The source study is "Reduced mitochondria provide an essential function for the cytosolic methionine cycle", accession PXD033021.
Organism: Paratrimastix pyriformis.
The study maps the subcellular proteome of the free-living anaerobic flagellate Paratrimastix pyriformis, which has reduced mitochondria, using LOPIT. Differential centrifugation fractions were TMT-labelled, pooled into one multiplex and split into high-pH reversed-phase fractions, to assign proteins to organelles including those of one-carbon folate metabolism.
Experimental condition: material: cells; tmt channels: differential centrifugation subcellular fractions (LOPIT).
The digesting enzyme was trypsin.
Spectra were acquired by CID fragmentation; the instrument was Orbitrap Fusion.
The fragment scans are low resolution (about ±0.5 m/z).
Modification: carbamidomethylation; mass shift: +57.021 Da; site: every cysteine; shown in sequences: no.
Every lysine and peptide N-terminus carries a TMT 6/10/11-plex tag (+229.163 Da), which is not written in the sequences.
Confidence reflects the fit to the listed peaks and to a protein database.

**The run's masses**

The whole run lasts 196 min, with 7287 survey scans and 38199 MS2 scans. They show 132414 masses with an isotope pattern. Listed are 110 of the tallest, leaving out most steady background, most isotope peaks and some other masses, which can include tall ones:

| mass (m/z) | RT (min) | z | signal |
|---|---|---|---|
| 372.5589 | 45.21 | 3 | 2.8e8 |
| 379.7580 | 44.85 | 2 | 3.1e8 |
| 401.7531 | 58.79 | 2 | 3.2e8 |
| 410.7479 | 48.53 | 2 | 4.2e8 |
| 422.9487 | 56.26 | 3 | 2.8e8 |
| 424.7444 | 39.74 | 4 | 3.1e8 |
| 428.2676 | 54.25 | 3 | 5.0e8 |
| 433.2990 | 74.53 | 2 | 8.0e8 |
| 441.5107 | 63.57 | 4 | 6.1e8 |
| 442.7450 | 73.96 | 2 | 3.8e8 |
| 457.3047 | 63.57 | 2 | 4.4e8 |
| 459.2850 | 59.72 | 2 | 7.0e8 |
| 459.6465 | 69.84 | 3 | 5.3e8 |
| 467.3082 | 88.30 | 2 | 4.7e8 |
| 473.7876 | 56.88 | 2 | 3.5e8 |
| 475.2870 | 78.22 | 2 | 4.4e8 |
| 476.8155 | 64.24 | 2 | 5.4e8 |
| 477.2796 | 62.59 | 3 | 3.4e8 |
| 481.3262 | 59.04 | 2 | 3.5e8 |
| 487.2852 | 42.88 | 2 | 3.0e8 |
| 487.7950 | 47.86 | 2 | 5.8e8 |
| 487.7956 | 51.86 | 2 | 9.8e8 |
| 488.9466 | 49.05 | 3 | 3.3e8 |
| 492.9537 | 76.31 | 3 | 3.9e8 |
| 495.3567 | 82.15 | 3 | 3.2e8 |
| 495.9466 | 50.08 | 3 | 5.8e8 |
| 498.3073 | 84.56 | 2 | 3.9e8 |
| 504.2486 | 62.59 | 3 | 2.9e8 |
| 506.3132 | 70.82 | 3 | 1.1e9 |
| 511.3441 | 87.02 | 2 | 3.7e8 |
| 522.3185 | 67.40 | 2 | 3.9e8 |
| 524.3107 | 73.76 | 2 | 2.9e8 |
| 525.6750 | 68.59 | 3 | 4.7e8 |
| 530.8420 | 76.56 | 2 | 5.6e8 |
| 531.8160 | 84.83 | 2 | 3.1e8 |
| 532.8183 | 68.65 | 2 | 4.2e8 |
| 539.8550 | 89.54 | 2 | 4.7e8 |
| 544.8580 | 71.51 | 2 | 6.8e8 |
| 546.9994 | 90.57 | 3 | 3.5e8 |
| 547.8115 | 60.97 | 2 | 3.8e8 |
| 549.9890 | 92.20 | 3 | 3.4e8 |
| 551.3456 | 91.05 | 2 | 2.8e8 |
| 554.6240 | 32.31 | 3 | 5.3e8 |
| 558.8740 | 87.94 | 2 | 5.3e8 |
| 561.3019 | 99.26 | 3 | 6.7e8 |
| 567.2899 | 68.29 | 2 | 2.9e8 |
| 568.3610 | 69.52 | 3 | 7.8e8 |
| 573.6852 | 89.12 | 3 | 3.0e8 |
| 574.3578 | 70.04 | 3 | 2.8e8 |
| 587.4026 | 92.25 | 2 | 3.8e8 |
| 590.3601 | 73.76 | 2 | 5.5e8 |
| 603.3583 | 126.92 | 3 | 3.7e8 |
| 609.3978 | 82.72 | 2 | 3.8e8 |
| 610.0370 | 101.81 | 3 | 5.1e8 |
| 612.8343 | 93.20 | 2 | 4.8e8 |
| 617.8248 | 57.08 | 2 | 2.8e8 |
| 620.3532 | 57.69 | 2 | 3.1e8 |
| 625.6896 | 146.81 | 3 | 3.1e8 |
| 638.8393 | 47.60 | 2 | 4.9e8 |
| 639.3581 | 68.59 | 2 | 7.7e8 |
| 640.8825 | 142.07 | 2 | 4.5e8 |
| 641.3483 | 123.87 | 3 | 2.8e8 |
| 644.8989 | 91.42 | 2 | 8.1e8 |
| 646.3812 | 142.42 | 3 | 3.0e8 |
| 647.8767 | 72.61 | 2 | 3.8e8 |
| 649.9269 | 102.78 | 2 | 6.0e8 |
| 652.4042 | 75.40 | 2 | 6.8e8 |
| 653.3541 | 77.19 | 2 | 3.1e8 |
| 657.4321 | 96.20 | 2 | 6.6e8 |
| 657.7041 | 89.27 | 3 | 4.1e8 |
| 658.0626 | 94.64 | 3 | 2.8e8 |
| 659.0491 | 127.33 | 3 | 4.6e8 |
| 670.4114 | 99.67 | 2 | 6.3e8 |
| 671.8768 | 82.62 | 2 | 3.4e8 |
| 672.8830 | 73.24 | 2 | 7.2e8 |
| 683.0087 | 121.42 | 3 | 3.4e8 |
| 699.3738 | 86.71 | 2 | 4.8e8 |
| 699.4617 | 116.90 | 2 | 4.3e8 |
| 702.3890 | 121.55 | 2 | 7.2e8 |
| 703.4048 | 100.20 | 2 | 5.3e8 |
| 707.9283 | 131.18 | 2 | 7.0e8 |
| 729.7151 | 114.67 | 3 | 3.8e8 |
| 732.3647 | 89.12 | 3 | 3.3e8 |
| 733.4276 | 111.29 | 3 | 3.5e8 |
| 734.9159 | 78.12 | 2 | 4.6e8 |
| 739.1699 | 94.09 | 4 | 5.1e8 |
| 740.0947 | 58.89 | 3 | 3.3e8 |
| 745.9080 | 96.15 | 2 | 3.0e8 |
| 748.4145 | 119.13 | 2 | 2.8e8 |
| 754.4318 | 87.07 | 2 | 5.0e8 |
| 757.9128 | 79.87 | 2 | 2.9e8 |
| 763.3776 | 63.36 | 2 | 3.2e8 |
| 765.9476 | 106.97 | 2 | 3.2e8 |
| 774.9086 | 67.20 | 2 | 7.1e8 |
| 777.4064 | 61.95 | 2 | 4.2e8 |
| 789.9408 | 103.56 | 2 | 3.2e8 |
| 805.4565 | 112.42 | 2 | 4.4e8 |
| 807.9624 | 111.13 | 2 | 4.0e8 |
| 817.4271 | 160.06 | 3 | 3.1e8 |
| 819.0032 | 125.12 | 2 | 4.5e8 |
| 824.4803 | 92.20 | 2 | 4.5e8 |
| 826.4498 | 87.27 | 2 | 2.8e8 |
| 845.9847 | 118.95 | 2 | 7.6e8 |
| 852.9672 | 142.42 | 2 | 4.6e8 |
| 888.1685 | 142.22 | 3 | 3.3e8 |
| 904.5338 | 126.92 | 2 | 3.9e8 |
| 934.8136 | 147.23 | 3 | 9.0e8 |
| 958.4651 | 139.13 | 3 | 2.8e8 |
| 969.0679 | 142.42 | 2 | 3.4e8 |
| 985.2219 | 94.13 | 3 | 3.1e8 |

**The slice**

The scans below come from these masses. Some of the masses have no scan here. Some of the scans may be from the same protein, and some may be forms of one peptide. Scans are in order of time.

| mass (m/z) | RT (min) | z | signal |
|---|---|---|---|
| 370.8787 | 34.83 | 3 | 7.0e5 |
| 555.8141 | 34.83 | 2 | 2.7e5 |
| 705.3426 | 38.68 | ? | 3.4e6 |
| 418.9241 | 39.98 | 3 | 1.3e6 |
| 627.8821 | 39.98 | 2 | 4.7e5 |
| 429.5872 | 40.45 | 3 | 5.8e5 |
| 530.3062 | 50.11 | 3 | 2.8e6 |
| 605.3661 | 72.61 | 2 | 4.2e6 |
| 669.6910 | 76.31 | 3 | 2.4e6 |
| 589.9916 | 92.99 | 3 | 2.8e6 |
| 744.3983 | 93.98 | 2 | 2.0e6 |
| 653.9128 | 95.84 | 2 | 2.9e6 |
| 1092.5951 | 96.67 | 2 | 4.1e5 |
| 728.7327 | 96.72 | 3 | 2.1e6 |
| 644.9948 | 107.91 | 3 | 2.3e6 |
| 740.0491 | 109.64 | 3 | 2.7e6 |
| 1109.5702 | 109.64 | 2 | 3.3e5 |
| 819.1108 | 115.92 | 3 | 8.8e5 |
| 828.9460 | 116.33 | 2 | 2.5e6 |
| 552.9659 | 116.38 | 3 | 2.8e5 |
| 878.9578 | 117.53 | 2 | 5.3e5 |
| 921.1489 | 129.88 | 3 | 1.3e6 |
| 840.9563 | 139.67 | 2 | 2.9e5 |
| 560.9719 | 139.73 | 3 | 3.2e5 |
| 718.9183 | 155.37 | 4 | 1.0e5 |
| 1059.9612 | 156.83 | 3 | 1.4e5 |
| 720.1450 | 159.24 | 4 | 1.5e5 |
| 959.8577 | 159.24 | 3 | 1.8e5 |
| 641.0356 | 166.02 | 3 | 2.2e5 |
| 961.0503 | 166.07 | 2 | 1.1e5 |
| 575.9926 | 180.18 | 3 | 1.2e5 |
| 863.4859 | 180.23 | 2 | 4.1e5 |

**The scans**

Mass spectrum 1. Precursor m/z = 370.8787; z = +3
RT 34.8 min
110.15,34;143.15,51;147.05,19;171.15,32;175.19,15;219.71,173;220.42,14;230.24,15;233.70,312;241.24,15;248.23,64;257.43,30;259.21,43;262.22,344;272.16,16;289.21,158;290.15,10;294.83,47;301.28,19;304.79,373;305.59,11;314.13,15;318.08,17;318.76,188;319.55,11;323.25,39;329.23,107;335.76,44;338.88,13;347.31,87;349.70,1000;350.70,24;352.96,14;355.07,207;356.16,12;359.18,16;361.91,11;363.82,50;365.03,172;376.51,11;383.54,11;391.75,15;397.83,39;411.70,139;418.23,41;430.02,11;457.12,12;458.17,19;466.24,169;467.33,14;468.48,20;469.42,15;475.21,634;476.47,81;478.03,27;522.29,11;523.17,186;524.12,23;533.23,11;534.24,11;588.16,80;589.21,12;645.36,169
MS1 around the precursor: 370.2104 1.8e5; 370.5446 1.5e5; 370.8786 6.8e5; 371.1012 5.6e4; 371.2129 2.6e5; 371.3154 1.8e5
Assignment: VHGLGENR
Conf.: 99%
Fragment ions: 110.15: immonium H | 233.70: b2++ | 262.22: b3++ | 289.21: y2 | 294.83: y5++ | 318.76: b4++ | 323.25: y6++ | 329.23: b1 | 347.31: b5++ | 365.03: p-H2O+++ | 411.70: b6++ | 418.23: y3 | 466.24: b2 | 467.33: b2 iso1 | 475.21: y4 | 523.17: b3 | 524.12: b3 iso1 | 588.16: y5 | 589.21: y5 iso1 | 645.36: y6

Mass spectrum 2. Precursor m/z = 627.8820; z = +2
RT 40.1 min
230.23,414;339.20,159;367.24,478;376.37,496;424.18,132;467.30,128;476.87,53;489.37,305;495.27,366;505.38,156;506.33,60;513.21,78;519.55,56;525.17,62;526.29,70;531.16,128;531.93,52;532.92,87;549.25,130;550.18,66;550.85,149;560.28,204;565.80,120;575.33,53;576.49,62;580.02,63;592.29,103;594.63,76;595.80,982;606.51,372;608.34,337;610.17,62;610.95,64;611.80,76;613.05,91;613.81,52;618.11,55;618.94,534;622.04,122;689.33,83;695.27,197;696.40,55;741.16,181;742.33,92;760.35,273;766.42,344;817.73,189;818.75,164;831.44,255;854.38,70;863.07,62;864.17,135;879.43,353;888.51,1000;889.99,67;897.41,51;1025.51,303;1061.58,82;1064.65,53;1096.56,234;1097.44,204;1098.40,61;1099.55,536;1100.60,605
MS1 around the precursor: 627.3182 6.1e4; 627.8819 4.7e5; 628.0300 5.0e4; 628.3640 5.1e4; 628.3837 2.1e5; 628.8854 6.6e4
Assignment: HGAEAAIK
Conf.: 98%
Fragment ions: 339.20: a1 | 367.24: b1 | 376.37: y1 | 424.18: b2 | 467.30: a3 | 489.37: y2 | 495.27: b3 | 560.28: y3 | 618.94: p-H2O++ | 695.27: b5 | 696.40: b5 iso1 | 760.35: y5 | 766.42: b6 | 831.44: y6 | 879.43: b7 | 888.51: y7

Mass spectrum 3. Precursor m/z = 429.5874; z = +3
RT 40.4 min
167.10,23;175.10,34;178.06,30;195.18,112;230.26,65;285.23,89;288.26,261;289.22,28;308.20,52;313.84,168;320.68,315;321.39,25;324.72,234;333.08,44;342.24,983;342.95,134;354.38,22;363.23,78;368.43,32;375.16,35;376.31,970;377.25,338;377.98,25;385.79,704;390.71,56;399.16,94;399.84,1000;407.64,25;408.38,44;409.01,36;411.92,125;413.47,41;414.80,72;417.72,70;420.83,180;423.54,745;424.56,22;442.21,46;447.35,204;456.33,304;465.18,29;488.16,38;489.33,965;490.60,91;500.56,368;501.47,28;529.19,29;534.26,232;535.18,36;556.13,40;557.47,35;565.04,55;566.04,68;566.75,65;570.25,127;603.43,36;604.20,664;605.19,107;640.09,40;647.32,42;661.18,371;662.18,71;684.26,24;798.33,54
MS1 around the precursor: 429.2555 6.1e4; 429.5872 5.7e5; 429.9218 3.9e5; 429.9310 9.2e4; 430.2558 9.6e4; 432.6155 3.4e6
Assignment: TGTDGHLK
Conf.: 95%
Fragment ions: 313.84: y3++ or y7-H2O+++ | 342.24: y4++ | 376.31: y1 | 377.25: y1 iso1 | 399.84: y5++ or b6++ | 423.54: p-H2O+++ | 447.35: b7-H2O++ | 456.33: b7++ | 489.33: y2 or b3 | 604.20: b4 | 605.19: b4 iso1 | 661.18: b5 | 662.18: b5 iso1

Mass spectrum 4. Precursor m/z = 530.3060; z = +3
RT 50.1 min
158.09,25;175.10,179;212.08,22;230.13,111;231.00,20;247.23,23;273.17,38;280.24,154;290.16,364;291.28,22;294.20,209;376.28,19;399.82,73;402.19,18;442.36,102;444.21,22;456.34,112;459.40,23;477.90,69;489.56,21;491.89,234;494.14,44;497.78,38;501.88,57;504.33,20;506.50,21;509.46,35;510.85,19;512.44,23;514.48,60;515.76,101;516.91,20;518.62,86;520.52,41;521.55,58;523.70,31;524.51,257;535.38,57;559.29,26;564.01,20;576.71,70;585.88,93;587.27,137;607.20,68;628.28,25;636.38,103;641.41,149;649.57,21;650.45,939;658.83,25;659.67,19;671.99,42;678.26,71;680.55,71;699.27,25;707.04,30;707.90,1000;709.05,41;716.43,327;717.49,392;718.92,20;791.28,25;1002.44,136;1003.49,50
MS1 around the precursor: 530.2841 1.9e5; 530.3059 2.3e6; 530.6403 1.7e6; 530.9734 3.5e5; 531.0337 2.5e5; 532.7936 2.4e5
Assignment: KPNLASTEDR
Conf.: 99%
Fragment ions: 158.09: y1-NH3 | 175.10: y1 | 290.16: y2 | 294.20: b1++ | 399.82: b3++ | 456.34: b4++ | 491.89: b5++ | 501.88: y9++ | 524.51: p-H2O+++ | 535.38: b6++ | 585.88: b7++ | 587.27: b1 | 607.20: y5 | 641.41: b8-H2O++ | 650.45: b8++ | 678.26: y6 | 707.90: b9++ | 791.28: y7 | 1002.44: y9 | 1003.49: y9 iso1

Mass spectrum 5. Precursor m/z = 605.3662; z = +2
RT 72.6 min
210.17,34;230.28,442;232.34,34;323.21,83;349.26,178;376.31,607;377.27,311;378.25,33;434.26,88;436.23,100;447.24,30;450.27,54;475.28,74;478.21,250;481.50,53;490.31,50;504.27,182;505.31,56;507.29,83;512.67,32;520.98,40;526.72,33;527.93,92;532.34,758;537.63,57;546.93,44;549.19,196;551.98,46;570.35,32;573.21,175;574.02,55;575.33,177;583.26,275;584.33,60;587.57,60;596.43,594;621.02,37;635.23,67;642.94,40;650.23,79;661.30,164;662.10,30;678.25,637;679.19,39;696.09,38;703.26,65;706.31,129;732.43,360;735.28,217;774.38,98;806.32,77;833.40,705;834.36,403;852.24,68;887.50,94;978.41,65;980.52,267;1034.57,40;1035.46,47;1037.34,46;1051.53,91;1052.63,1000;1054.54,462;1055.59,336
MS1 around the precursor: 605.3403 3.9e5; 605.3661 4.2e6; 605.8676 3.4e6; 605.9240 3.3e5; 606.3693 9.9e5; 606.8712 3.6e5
Assignment: FTADVAK
Conf.: 90%
Fragment ions: 349.26: a1 | 376.31: y1 | 447.24: y2 | 450.27: a2 | 478.21: b2 | 549.19: b3 | 596.43: p-H2O++ | 661.30: y4 | 662.10: y4 iso1 | 732.43: y5 | 833.40: y6

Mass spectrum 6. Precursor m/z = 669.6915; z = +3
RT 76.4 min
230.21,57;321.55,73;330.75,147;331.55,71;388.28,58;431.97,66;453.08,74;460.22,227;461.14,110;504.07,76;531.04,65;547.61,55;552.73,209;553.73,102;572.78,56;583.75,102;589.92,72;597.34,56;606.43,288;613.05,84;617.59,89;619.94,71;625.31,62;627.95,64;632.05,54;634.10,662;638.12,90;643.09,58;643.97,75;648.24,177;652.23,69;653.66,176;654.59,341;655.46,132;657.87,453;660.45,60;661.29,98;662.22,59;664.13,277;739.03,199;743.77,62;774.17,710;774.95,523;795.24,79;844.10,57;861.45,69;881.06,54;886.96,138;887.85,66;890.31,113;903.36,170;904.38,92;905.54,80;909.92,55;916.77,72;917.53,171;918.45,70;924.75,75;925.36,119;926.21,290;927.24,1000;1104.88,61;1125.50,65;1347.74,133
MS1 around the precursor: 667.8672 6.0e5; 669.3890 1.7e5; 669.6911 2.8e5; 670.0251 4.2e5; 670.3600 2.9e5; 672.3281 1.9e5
Assignment: no peptide assigned

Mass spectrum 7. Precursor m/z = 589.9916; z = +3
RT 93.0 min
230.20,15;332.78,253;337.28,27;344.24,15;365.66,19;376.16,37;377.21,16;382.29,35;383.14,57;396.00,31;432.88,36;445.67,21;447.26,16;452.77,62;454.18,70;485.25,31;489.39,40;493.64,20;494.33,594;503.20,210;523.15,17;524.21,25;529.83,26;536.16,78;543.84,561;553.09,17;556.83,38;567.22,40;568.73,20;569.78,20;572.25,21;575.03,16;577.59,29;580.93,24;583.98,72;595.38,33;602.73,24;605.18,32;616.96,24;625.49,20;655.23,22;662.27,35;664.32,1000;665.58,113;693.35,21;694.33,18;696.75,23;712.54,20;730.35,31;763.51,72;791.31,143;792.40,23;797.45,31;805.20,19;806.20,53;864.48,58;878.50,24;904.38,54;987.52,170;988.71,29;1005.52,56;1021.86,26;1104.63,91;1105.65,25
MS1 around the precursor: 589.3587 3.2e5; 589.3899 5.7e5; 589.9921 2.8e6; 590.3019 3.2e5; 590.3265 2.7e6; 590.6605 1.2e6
Assignment: DPYGELTVPLAAHR
Conf.: 99%
Fragment ions: 332.78: y6++ | 382.29: y7++ | 383.14: y3 | 432.88: y8++ | 454.18: y4 | 489.39: y9++ | 494.33: b7-H2O++ | 503.20: b7++ | 543.84: b8-H2O++ | 567.22: y5 | 605.18: b3 | 662.27: b4 | 664.32: y6 | 693.35: b11++ | 712.54: y13++ | 763.51: y7 | 791.31: b5 | 792.40: b5 iso1 | 797.45: b13++ | 864.48: y8 | 904.38: b6 | 987.52: b7-H2O | 988.71: b7-H2O iso1 | 1005.52: b7 | 1104.63: b8 | 1105.65: b8 iso1

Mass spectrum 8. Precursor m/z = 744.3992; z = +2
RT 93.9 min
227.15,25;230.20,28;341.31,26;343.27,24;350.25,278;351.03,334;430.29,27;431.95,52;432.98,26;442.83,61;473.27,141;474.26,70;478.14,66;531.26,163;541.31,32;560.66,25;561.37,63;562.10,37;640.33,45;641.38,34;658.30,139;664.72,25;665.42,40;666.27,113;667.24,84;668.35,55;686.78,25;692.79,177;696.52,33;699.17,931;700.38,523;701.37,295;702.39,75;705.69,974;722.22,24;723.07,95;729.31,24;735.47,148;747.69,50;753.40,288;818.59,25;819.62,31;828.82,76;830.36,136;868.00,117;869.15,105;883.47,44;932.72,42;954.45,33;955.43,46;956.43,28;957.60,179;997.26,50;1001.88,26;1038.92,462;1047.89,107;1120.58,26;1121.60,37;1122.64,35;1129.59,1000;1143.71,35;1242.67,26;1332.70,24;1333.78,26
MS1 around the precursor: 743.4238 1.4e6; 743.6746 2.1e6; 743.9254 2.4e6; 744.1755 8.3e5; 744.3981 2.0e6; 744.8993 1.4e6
Assignment: AELDALDGEVAR
Conf.: 90%
Fragment ions: 430.29: b2 | 473.27: y9++ | 474.26: y4 | 531.26: y5 | 640.33: b4-H2O | 658.30: b4 | 729.31: b5 | 735.47: p-H2O++ | 830.36: y8 | 957.60: b7 | 1242.67: b10

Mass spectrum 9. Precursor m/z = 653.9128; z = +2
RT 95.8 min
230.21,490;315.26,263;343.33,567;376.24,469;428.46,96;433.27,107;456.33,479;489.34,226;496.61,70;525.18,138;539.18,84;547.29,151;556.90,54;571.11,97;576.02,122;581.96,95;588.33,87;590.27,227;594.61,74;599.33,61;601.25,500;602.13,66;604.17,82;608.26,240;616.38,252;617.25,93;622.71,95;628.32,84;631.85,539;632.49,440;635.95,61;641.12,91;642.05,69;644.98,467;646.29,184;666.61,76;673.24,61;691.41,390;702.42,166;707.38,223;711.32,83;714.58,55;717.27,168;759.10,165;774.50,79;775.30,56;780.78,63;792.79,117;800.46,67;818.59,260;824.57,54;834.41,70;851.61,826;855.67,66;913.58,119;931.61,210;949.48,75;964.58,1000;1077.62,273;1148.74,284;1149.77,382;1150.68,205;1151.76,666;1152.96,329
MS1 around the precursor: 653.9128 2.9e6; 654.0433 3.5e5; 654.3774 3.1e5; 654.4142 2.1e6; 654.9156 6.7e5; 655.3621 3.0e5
Assignment: LLM[+15.9949]QSIK
Conf.: 95%
Fragment ions: 315.26: a1 | 343.33: b1 | 376.24: y1 | 428.46: a2 | 456.33: b2 | 489.34: y2 | 644.98: p-H2O++ | 714.58: b4-NH3 | 800.46: b5-H2O | 818.59: b5 | 834.41: y5-NH3 | 851.61: y5 | 913.58: b6-H2O | 931.61: b6 | 964.58: y6

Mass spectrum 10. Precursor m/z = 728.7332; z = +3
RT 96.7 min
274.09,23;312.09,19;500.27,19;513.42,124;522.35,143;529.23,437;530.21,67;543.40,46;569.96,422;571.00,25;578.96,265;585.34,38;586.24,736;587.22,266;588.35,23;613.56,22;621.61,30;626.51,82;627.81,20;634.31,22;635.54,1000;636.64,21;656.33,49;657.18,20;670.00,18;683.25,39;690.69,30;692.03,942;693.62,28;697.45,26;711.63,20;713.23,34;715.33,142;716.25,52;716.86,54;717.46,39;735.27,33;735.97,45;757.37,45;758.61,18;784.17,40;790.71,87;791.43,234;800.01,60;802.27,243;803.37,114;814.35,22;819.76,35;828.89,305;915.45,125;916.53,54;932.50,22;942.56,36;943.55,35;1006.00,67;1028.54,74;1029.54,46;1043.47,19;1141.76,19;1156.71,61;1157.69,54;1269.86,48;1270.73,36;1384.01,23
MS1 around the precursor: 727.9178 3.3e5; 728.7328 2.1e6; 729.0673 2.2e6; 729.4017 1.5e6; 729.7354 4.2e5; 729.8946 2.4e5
Assignment: QNLATGQTLILSEGPQER
Conf.: 99%
Fragment ions: 522.35: b8++ | 529.23: y4 | 530.21: y4 iso1 | 569.96: b9-H2O++ | 578.96: b9++ | 585.34: b3 | 586.24: y5 | 587.22: y5 iso1 | 626.51: b10-H2O++ | 635.54: b10++ | 656.33: b4 | 657.18: b4 iso1 | 692.03: b11++ | 715.33: y6 | 716.25: y6 iso1 | 757.37: b5 | 800.01: b13++ | 802.27: y7 | 803.37: y7 iso1 | 814.35: b6 | 828.89: b14++ | 915.45: y8 | 916.53: y8 iso1 | 942.56: b7 | 1028.54: y9 | 1029.54: y9 iso1 | 1043.47: b8 | 1141.76: y10 | 1156.71: b9 | 1157.69: b9 iso1 | 1269.86: b10 | 1270.73: b10 iso1

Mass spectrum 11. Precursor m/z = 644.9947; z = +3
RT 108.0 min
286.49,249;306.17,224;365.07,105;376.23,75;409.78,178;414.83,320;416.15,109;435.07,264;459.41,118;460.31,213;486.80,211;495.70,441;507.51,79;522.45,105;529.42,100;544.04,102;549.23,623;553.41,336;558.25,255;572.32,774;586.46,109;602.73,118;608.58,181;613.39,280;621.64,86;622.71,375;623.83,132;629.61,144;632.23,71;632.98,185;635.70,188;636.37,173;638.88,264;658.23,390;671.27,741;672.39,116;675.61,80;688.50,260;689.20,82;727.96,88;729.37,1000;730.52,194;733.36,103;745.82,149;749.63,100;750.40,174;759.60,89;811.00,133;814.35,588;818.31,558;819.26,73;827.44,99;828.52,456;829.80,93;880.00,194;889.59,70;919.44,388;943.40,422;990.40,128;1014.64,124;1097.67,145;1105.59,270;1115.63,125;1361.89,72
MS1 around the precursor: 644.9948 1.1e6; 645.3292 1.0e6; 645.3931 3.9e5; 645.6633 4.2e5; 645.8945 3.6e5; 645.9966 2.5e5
Assignment: ADLEAVDATFVHEMR
Conf.: 99%
Fragment ions: 306.17: y2 | 409.78: y6++ | 414.83: b6++ | 416.15: b2 | 435.07: y3 | 460.31: y7++ | 495.70: y8++ | 507.51: b8++ | 529.42: b3 | 549.23: b9-H2O++ | 553.41: y9++ | 558.25: b9++ | 572.32: y4 | 602.73: y10++ | 622.71: b10-H2O++ | 632.23: b10++ | 658.23: b4 | 671.27: y5 | 672.39: y5 iso1 | 729.37: b5 | 730.52: b5 iso1 | 759.60: y13++ | 814.35: b13++ | 818.31: y6 | 819.26: y6 iso1 | 828.52: b6 | 880.00: b14++ | 919.44: y7 | 943.40: b7 | 990.40: y8 | 1014.64: b8 | 1105.59: y9 | 1115.63: b9 | 1361.89: b11

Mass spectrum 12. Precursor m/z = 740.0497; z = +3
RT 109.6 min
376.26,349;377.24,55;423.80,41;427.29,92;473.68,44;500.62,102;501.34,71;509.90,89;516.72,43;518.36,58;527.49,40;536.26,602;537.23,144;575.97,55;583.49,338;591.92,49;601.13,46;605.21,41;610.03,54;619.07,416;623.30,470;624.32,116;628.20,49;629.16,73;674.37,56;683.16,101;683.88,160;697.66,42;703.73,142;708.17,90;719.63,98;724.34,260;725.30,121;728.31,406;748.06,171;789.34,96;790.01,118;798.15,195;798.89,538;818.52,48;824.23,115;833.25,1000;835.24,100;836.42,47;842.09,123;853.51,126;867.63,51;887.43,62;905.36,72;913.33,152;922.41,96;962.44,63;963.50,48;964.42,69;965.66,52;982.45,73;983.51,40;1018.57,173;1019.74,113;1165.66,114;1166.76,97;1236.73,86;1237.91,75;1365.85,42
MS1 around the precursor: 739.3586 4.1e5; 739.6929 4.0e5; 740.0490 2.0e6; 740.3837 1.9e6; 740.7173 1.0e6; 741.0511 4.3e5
Assignment: ITTDTGSLFAEETSCK
Conf.: 99%
Fragment ions: 376.26: y1 | 377.24: y1 iso1 | 427.29: y5++ or b2-NH3 | 509.90: b8++ | 536.26: y2 | 537.23: y2 iso1 | 583.49: b9++ | 591.92: y8-H2O++ | 619.07: b10++ | 623.30: y3 | 624.32: y3 iso1 | 674.37: b11-H2O++ | 683.16: b11++ | 724.34: y4 | 725.30: y4 iso1 | 748.06: b12++ | 789.34: b13-H2O++ | 798.89: b13++ | 818.52: b6 | 842.09: b14++ | 853.51: y5 | 887.43: b7-H2O | 905.36: b7 | 922.41: b15++ | 964.42: y6-H2O | 982.45: y6 | 983.51: y6 iso1 | 1018.57: b8 | 1019.74: b8 iso1 | 1165.66: b9 | 1166.76: b9 iso1 | 1236.73: b10 | 1237.91: b10 iso1

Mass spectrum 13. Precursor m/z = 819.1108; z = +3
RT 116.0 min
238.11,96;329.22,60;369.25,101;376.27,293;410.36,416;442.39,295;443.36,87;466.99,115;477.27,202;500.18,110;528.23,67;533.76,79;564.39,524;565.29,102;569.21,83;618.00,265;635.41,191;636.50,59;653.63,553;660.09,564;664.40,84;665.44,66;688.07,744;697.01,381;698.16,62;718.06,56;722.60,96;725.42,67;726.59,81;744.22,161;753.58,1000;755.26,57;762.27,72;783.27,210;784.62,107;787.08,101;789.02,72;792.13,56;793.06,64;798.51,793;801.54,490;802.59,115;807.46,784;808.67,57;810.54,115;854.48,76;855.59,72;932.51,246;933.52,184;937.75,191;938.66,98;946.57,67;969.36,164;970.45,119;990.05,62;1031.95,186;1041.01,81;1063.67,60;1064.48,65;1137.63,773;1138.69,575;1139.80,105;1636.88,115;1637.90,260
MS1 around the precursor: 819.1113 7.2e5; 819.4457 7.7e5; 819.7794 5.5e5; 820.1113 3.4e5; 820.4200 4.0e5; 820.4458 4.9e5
Assignment: VIPGEEDPAPASMLPSASTK
Conf.: 99%
Fragment ions: 329.22: b1 | 376.27: y1 | 410.36: y6++ | 442.39: b2 | 443.36: b2 iso1 | 466.99: y7++ | 477.27: y2 | 533.76: b8++ | 564.39: y3 | 565.29: y3 iso1 | 618.00: b10++ | 635.41: y4 | 636.50: y4 iso1 | 653.63: b11++ | 660.09: y11++ | 688.07: b12-H2O++ | 697.01: b12++ | 722.60: y5 | 725.42: b5 | 744.22: y13++ | 753.58: b13-H2O++ | 762.27: b13++ | 801.54: y14++ | 854.48: b6 | 932.51: y7 | 933.52: y7 iso1 | 937.75: b17-H2O++ | 946.57: b17++ | 990.05: b18++ | 1041.01: b19++ | 1063.67: y8 | 1064.48: y19++ | 1137.63: b9 | 1138.69: b9 iso1 | 1636.88: b14

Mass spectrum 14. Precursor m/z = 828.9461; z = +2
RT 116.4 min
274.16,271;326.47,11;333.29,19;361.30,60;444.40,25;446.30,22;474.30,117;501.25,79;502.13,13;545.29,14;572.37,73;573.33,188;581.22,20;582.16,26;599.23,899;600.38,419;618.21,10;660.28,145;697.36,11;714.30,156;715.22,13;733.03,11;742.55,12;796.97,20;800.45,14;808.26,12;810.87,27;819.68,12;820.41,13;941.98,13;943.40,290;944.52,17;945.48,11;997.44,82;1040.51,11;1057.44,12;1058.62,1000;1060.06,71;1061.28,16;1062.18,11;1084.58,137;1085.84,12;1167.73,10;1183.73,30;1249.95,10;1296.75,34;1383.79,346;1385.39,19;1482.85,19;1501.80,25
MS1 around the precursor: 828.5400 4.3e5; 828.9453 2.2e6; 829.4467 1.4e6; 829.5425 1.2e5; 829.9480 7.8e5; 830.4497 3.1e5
Assignment: MLVSPADDPLDVR
Conf.: 99%
Fragment ions: 274.16: y2 | 361.30: b1 | 446.30: a2 | 474.30: b2 | 573.33: b3 | 581.22: y5-H2O | 582.16: y5-NH3 | 599.23: y5 | 600.38: y5 iso1 | 660.28: b4 | 714.30: y6 | 715.22: y6 iso1 | 943.40: b7 | 944.52: b7 iso1 | 997.44: y9 | 1058.62: b8 | 1084.58: y10 | 1183.73: y11 | 1296.75: y12 | 1383.79: b11

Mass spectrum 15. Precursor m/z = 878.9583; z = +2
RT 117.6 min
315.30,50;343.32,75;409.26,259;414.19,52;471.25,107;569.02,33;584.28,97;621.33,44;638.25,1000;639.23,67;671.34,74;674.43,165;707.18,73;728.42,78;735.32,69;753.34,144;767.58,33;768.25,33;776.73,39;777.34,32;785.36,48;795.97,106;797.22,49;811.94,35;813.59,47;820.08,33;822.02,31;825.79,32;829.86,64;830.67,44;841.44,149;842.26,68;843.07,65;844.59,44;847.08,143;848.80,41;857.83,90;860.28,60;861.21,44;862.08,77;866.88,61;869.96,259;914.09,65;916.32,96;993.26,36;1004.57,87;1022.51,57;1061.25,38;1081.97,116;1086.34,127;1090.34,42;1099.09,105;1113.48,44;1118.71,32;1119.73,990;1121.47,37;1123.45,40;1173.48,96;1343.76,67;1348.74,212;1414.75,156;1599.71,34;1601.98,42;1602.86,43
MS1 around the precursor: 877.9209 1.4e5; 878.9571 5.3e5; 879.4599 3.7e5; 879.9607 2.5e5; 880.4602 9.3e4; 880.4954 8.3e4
Assignment: IAGLSGIYN[+0.9840]GGDFSR
Conf.: 98%
Fragment ions: 315.30: a1 | 343.32: b1 | 409.26: y3 | 414.19: b2 | 471.25: b3 | 584.28: b4 | 621.33: y6-NH3 | 638.25: y6 | 639.23: y6 iso1 | 671.34: b5 | 728.42: b6 | 735.32: y7-H2O | 753.34: y7 | 813.59: a7 | 841.44: b7 | 842.26: b7 iso1 | 869.96: p-H2O++ | 916.32: y8 | 1004.57: b8 | 1086.34: y10 | 1119.73: b9 | 1173.48: y11 | 1343.76: y13 | 1348.74: b12 | 1414.75: y14

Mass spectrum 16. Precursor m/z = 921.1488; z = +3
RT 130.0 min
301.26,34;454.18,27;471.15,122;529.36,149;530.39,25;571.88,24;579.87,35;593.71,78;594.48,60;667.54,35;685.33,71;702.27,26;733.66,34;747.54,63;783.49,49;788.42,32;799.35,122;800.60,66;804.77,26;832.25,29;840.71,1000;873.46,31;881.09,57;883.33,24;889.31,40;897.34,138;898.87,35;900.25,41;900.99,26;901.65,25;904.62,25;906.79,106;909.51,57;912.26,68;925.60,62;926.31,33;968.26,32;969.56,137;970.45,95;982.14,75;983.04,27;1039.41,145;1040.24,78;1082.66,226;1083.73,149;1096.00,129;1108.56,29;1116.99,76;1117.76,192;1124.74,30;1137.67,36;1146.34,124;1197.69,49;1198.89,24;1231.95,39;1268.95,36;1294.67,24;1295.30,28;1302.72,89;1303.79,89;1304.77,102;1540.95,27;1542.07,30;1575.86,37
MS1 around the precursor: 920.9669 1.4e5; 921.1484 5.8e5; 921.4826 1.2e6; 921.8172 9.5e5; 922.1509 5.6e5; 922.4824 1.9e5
Assignment: ALDRPGFAEFCADLGINLTPAQR
Conf.: 99%
Fragment ions: 301.26: b1 | 454.18: y4-NH3 | 471.15: y4 | 529.36: b3 or b8++ | 593.71: b9++ | 747.54: b11++ | 788.42: y14++ | 799.35: y7 | 840.71: b13++ | 897.34: b14++ | 925.60: b15++ | 969.56: y9 | 970.45: y9 iso1 | 1082.66: y10 | 1083.73: y10 iso1 | 1096.00: b18++ | 1116.99: y20++ | 1146.34: b19++ | 1197.69: y11 | 1575.86: y14

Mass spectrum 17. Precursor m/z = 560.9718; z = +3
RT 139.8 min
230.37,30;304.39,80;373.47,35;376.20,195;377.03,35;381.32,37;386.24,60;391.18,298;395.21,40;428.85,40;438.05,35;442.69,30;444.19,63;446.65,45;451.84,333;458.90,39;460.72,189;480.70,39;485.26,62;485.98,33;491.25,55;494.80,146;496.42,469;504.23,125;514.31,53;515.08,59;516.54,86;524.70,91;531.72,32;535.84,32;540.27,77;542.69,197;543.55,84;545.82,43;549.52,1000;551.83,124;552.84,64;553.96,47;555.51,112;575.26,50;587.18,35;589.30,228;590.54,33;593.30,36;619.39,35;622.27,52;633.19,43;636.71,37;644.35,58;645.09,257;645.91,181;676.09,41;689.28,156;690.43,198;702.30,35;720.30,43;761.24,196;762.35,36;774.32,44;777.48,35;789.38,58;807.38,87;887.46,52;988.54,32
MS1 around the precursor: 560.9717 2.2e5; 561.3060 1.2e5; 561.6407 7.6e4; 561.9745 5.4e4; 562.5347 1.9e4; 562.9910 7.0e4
Assignment: ELFTSIADAISER
Conf.: 99%
Fragment ions: 381.32: y7++ | 391.18: y3 | 444.19: a2 | 451.84: b6-H2O++ | 460.72: b6++ | 496.42: b7++ | 504.23: y4 | 531.72: y10++ | 575.26: y5 | 589.30: b9++ | 619.39: b3 | 689.28: b11++ | 690.43: y6 | 720.30: b4 | 761.24: y7 | 762.35: y7 iso1 | 789.38: b5-H2O | 807.38: b5

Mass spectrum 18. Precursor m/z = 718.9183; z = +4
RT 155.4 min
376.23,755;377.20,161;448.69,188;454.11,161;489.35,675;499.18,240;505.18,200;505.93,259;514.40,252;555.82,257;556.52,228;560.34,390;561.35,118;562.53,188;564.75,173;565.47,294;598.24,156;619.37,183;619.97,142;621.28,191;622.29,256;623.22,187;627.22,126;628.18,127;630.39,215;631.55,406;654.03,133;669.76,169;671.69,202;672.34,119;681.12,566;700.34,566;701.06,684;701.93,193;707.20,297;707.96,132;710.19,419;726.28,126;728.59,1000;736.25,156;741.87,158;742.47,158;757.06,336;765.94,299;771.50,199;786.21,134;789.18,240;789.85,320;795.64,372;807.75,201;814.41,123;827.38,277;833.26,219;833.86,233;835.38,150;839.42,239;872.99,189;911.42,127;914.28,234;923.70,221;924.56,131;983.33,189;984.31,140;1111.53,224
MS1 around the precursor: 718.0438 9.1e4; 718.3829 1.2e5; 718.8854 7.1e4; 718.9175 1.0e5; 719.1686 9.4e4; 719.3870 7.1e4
Assignment: VTTPQGTLTMTLPVTAAETVAAIK
Conf.: 90%
Fragment ions: 376.23: y1 | 377.20: y1 iso1 | 489.35: y2 | 560.34: y3 | 561.35: y3 iso1 | 631.55: y4 | 700.34: y12++ | 728.59: b12-H2O++ | 757.06: y13++ | 807.75: y14++ | 835.38: b14++ | 872.99: y15++ | 923.70: y16++

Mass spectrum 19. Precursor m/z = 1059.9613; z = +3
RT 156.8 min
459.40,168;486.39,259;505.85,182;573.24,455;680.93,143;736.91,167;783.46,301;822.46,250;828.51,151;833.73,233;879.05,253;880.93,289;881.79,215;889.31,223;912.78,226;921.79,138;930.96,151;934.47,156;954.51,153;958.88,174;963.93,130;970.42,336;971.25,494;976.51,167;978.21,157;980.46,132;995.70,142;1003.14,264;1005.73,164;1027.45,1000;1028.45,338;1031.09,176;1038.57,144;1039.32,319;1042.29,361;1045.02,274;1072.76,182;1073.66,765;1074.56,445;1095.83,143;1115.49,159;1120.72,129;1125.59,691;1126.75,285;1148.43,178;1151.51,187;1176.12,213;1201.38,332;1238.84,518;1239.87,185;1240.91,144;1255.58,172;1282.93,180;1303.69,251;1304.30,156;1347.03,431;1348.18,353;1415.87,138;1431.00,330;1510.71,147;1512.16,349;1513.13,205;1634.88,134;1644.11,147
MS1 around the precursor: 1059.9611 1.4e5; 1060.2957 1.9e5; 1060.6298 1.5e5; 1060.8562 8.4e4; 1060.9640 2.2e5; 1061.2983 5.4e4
Assignment: TQNPLNLDLPSLVLKPVVYEPLTR
Conf.: 99%
Fragment ions: 459.40: b2 | 486.39: y4 | 573.24: b3 | 783.46: b5 | 822.46: y12++ | 879.05: y13++ | 970.42: y15++ | 976.51: y8 | 1027.45: y16++ | 1073.66: y9 | 1074.56: y9 iso1 | 1125.59: b8 | 1126.75: b8 iso1 | 1151.51: b17++ | 1238.84: b9 | 1239.87: b9 iso1 | 1303.69: y21++ | 1347.03: b20++ | 1431.00: y10 | 1634.88: b13

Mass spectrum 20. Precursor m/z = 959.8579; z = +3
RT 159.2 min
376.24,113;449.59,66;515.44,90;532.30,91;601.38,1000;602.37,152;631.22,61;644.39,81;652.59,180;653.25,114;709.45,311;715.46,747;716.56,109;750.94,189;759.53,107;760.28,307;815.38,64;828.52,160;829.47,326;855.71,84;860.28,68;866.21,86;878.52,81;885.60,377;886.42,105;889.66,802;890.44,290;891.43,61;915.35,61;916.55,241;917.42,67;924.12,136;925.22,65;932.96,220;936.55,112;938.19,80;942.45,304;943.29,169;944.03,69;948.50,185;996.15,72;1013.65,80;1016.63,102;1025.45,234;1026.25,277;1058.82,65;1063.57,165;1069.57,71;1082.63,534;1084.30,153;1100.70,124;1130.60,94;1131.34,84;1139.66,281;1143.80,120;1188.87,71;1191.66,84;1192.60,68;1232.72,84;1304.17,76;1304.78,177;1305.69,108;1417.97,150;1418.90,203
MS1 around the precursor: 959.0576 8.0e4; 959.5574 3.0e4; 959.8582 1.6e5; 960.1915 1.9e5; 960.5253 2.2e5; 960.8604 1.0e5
Assignment: AVDTQTAFQILTQMSAGGLNPQK
Conf.: 99%
Fragment ions: 376.24: y1 | 515.44: b3 | 601.38: y3 | 602.37: y3 iso1 | 709.45: b11++ | 715.46: y4 | 716.56: y4 iso1 | 750.94: b12-H2O++ | 760.28: b12++ | 828.52: y5 | 885.60: y6 | 886.42: y6 iso1 | 889.66: b14++ | 916.55: b7 | 917.42: b7 iso1 | 924.12: b15-H2O++ | 932.96: b15++ | 942.45: y7 | 943.29: y7 iso1 | 1013.65: y8 | 1016.63: b18-H2O++ | 1025.45: b18++ | 1058.82: y18-H2O++ | 1063.57: b8 | 1100.70: y9 | 1191.66: b9 | 1192.60: b9 iso1 | 1304.78: b10 | 1305.69: b10 iso1

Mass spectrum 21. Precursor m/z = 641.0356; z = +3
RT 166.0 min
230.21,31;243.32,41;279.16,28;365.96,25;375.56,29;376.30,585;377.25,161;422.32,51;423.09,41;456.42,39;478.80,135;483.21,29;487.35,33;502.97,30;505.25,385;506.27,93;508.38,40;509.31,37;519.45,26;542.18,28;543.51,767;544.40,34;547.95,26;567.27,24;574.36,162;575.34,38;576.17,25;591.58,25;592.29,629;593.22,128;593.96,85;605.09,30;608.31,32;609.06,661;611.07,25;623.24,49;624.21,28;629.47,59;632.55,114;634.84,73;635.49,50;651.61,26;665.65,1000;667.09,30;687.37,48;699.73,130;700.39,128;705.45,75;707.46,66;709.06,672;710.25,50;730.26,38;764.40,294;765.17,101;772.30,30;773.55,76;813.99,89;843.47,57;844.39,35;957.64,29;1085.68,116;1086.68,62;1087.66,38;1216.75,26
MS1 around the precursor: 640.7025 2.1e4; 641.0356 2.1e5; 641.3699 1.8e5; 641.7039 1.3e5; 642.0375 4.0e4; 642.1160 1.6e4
Assignment: LCLNILEMLSEK
Conf.: 99%
Fragment ions: 376.30: y1 | 377.25: y1 iso1 | 478.80: b6++ | 483.21: y6++ | 487.35: y2-H2O | 505.25: y2 | 506.27: y2 iso1 | 543.51: b7++ | 574.36: y3-H2O | 592.29: y3 | 593.22: y3 iso1 | 609.06: b8++ | 665.65: b9++ | 700.39: b10-H2O++ or b10-NH3++ | 705.45: y4 | 709.06: b10++ | 764.40: b11-H2O++ | 773.55: b11++ | 843.47: b5 | 844.39: b5 iso1 | 1085.68: b7 | 1086.68: b7 iso1 | 1216.75: b8

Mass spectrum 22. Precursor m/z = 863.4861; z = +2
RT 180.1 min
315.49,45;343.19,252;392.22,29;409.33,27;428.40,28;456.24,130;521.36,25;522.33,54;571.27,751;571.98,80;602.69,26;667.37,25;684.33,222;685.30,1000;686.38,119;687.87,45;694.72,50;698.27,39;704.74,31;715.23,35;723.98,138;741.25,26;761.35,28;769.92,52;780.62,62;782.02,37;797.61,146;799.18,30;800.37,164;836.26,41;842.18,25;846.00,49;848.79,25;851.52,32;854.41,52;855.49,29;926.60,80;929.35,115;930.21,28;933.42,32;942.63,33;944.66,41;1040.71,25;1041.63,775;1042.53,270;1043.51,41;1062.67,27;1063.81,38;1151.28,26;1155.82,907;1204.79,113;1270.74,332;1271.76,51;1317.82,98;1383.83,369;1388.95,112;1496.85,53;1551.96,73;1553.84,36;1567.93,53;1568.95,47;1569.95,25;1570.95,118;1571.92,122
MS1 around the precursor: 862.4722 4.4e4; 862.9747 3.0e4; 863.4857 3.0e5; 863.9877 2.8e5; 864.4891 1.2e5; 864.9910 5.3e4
Assignment: LLDILEDYLAYR
Conf.: 99%
Fragment ions: 343.19: b1 | 409.33: y3 | 428.40: a2 | 456.24: b2 | 522.33: y4 | 571.27: b3 | 684.33: b4 | 685.30: y5 | 686.38: y5 iso1 | 797.61: b5 | 800.37: y6 | 926.60: b6 | 929.35: y7 | 930.21: y7 iso1 | 1041.63: b7 | 1155.82: y9 | 1204.79: b8 | 1270.74: y10 | 1271.76: y10 iso1 | 1317.82: b9 | 1383.83: y11 | 1388.95: b10 | 1551.96: b11

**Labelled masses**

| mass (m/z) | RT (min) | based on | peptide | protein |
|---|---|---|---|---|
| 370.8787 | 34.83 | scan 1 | VHGLGENR | HECT E3 ubiquitin ligase (A0ABQ8UTH5) |
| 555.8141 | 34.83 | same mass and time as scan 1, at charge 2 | VHGLGENR | HECT E3 ubiquitin ligase (A0ABQ8UTH5) |
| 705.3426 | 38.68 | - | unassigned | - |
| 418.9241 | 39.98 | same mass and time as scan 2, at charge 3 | HGAEAAIK | ISWI chromatin-remodeling complex ATPase CHR17 (A0ABQ8UHC0) |
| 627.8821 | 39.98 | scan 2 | HGAEAAIK | ISWI chromatin-remodeling complex ATPase CHR17 (A0ABQ8UHC0) |
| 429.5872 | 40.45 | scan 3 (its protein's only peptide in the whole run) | TGTDGHLK | DNA ligase (A0ABQ8U7K5) (rests on one peptide) |
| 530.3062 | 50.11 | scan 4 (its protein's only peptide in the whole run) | KPNLASTEDR | Nicotinamide-nucleotide adenylyltransferase (A0ABQ8UBN3) (rests on one peptide) |
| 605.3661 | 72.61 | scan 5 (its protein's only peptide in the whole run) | FTADVAK | CDC45-related protein (A0ABQ8UJC9) (rests on one peptide) |
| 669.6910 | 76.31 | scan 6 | unassigned | - |
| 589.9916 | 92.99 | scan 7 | DPYGELTVPLAAHR | ISWI chromatin-remodeling complex ATPase CHR17 (A0ABQ8UHC0) |
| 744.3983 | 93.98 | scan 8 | AELDALDGEVAR | ISWI chromatin-remodeling complex ATPase CHR17 (A0ABQ8UHC0) |
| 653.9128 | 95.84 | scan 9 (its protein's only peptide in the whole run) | LLM[+15.9949]QSIK | Uncharacterized protein (A0ABQ8U9M3) (rests on one peptide) |
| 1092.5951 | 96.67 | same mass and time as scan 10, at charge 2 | QNLATGQTLILSEGPQER | HECT E3 ubiquitin ligase (A0ABQ8UTH5) |
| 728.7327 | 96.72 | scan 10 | QNLATGQTLILSEGPQER | HECT E3 ubiquitin ligase (A0ABQ8UTH5) |
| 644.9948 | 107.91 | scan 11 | ADLEAVDATFVHEMR | HECT E3 ubiquitin ligase (A0ABQ8UTH5) |
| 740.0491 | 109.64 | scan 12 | ITTDTGSLFAEETSCK | Ras-related protein Rab-5A (A0ABQ8UTA4) |
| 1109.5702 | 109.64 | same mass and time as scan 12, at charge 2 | ITTDTGSLFAEETSCK | Ras-related protein Rab-5A (A0ABQ8UTA4) |
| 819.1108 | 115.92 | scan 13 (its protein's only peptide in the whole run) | VIPGEEDPAPASMLPSASTK | Transcription initiation factor TFIID subunit 5 (A0ABQ8UMF0) (rests on one peptide) |
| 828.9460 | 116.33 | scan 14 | MLVSPADDPLDVR | HECT E3 ubiquitin ligase (A0ABQ8UTH5) |
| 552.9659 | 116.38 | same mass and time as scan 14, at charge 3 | MLVSPADDPLDVR | HECT E3 ubiquitin ligase (A0ABQ8UTH5) |
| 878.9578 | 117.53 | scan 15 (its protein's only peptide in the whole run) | IAGLSGIYN[+0.9840]GGDFSR | Lariat debranching enzyme (A0ABQ8UQE0) (rests on one peptide) |
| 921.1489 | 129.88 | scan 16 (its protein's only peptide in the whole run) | ALDRPGFAEFCADLGINLTPAQR | Calcyphosin protein (A0ABQ8U7I7) (rests on one peptide) |
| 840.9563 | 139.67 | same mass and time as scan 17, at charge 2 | ELFTSIADAISER | Ras-related protein Rab-5A (A0ABQ8UTA4) |
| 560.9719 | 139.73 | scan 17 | ELFTSIADAISER | Ras-related protein Rab-5A (A0ABQ8UTA4) |
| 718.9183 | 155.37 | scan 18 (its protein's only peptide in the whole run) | VTTPQGTLTMTLPVTAAETVAAIK | Ubiquitin-like domain-containing protein (A0ABQ8UXT8) (rests on one peptide) |
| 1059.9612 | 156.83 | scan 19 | TQNPLNLDLPSLVLKPVVYEPLTR | HECT E3 ubiquitin ligase (A0ABQ8UTH5) |
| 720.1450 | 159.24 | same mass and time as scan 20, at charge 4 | AVDTQTAFQILTQMSAGGLNPQK | HECT E3 ubiquitin ligase (A0ABQ8UTH5) |
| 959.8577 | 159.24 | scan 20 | AVDTQTAFQILTQMSAGGLNPQK | HECT E3 ubiquitin ligase (A0ABQ8UTH5) |
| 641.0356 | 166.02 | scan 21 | LCLNILEMLSEK | ISWI chromatin-remodeling complex ATPase CHR17 (A0ABQ8UHC0) |
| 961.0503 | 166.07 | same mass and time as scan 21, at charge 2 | LCLNILEMLSEK | ISWI chromatin-remodeling complex ATPase CHR17 (A0ABQ8UHC0) |
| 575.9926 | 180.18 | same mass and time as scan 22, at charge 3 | LLDILEDYLAYR | ISWI chromatin-remodeling complex ATPase CHR17 (A0ABQ8UHC0) |
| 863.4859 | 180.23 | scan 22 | LLDILEDYLAYR | ISWI chromatin-remodeling complex ATPase CHR17 (A0ABQ8UHC0) |

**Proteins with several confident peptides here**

- Scans 1, 10, 11, 14, 19 and 20: 6 peptides of HECT E3 ubiquitin ligase (PAPYR_1323, A0ABQ8UTH5). These scans cover residues 3885-3897, 4131-4148, 4497-4504, 4549-4587 and 4893-4915 of its 5162 residues.
- Scans 2, 7, 8, 21 and 22: 5 peptides of ISWI chromatin-remodeling complex ATPase CHR17 (PAPYR_5612, A0ABQ8UHC0). These scans cover residues 496-507, 756-763, 1113-1126, 1418-1429 and 1513-1524 of its 1592 residues.
- Scans 12 and 17: 2 peptides of Ras-related protein Rab-5A (PAPYR_4052, A0ABQ8UTA4). These scans cover residues 127-142 and 156-168 of its 199 residues.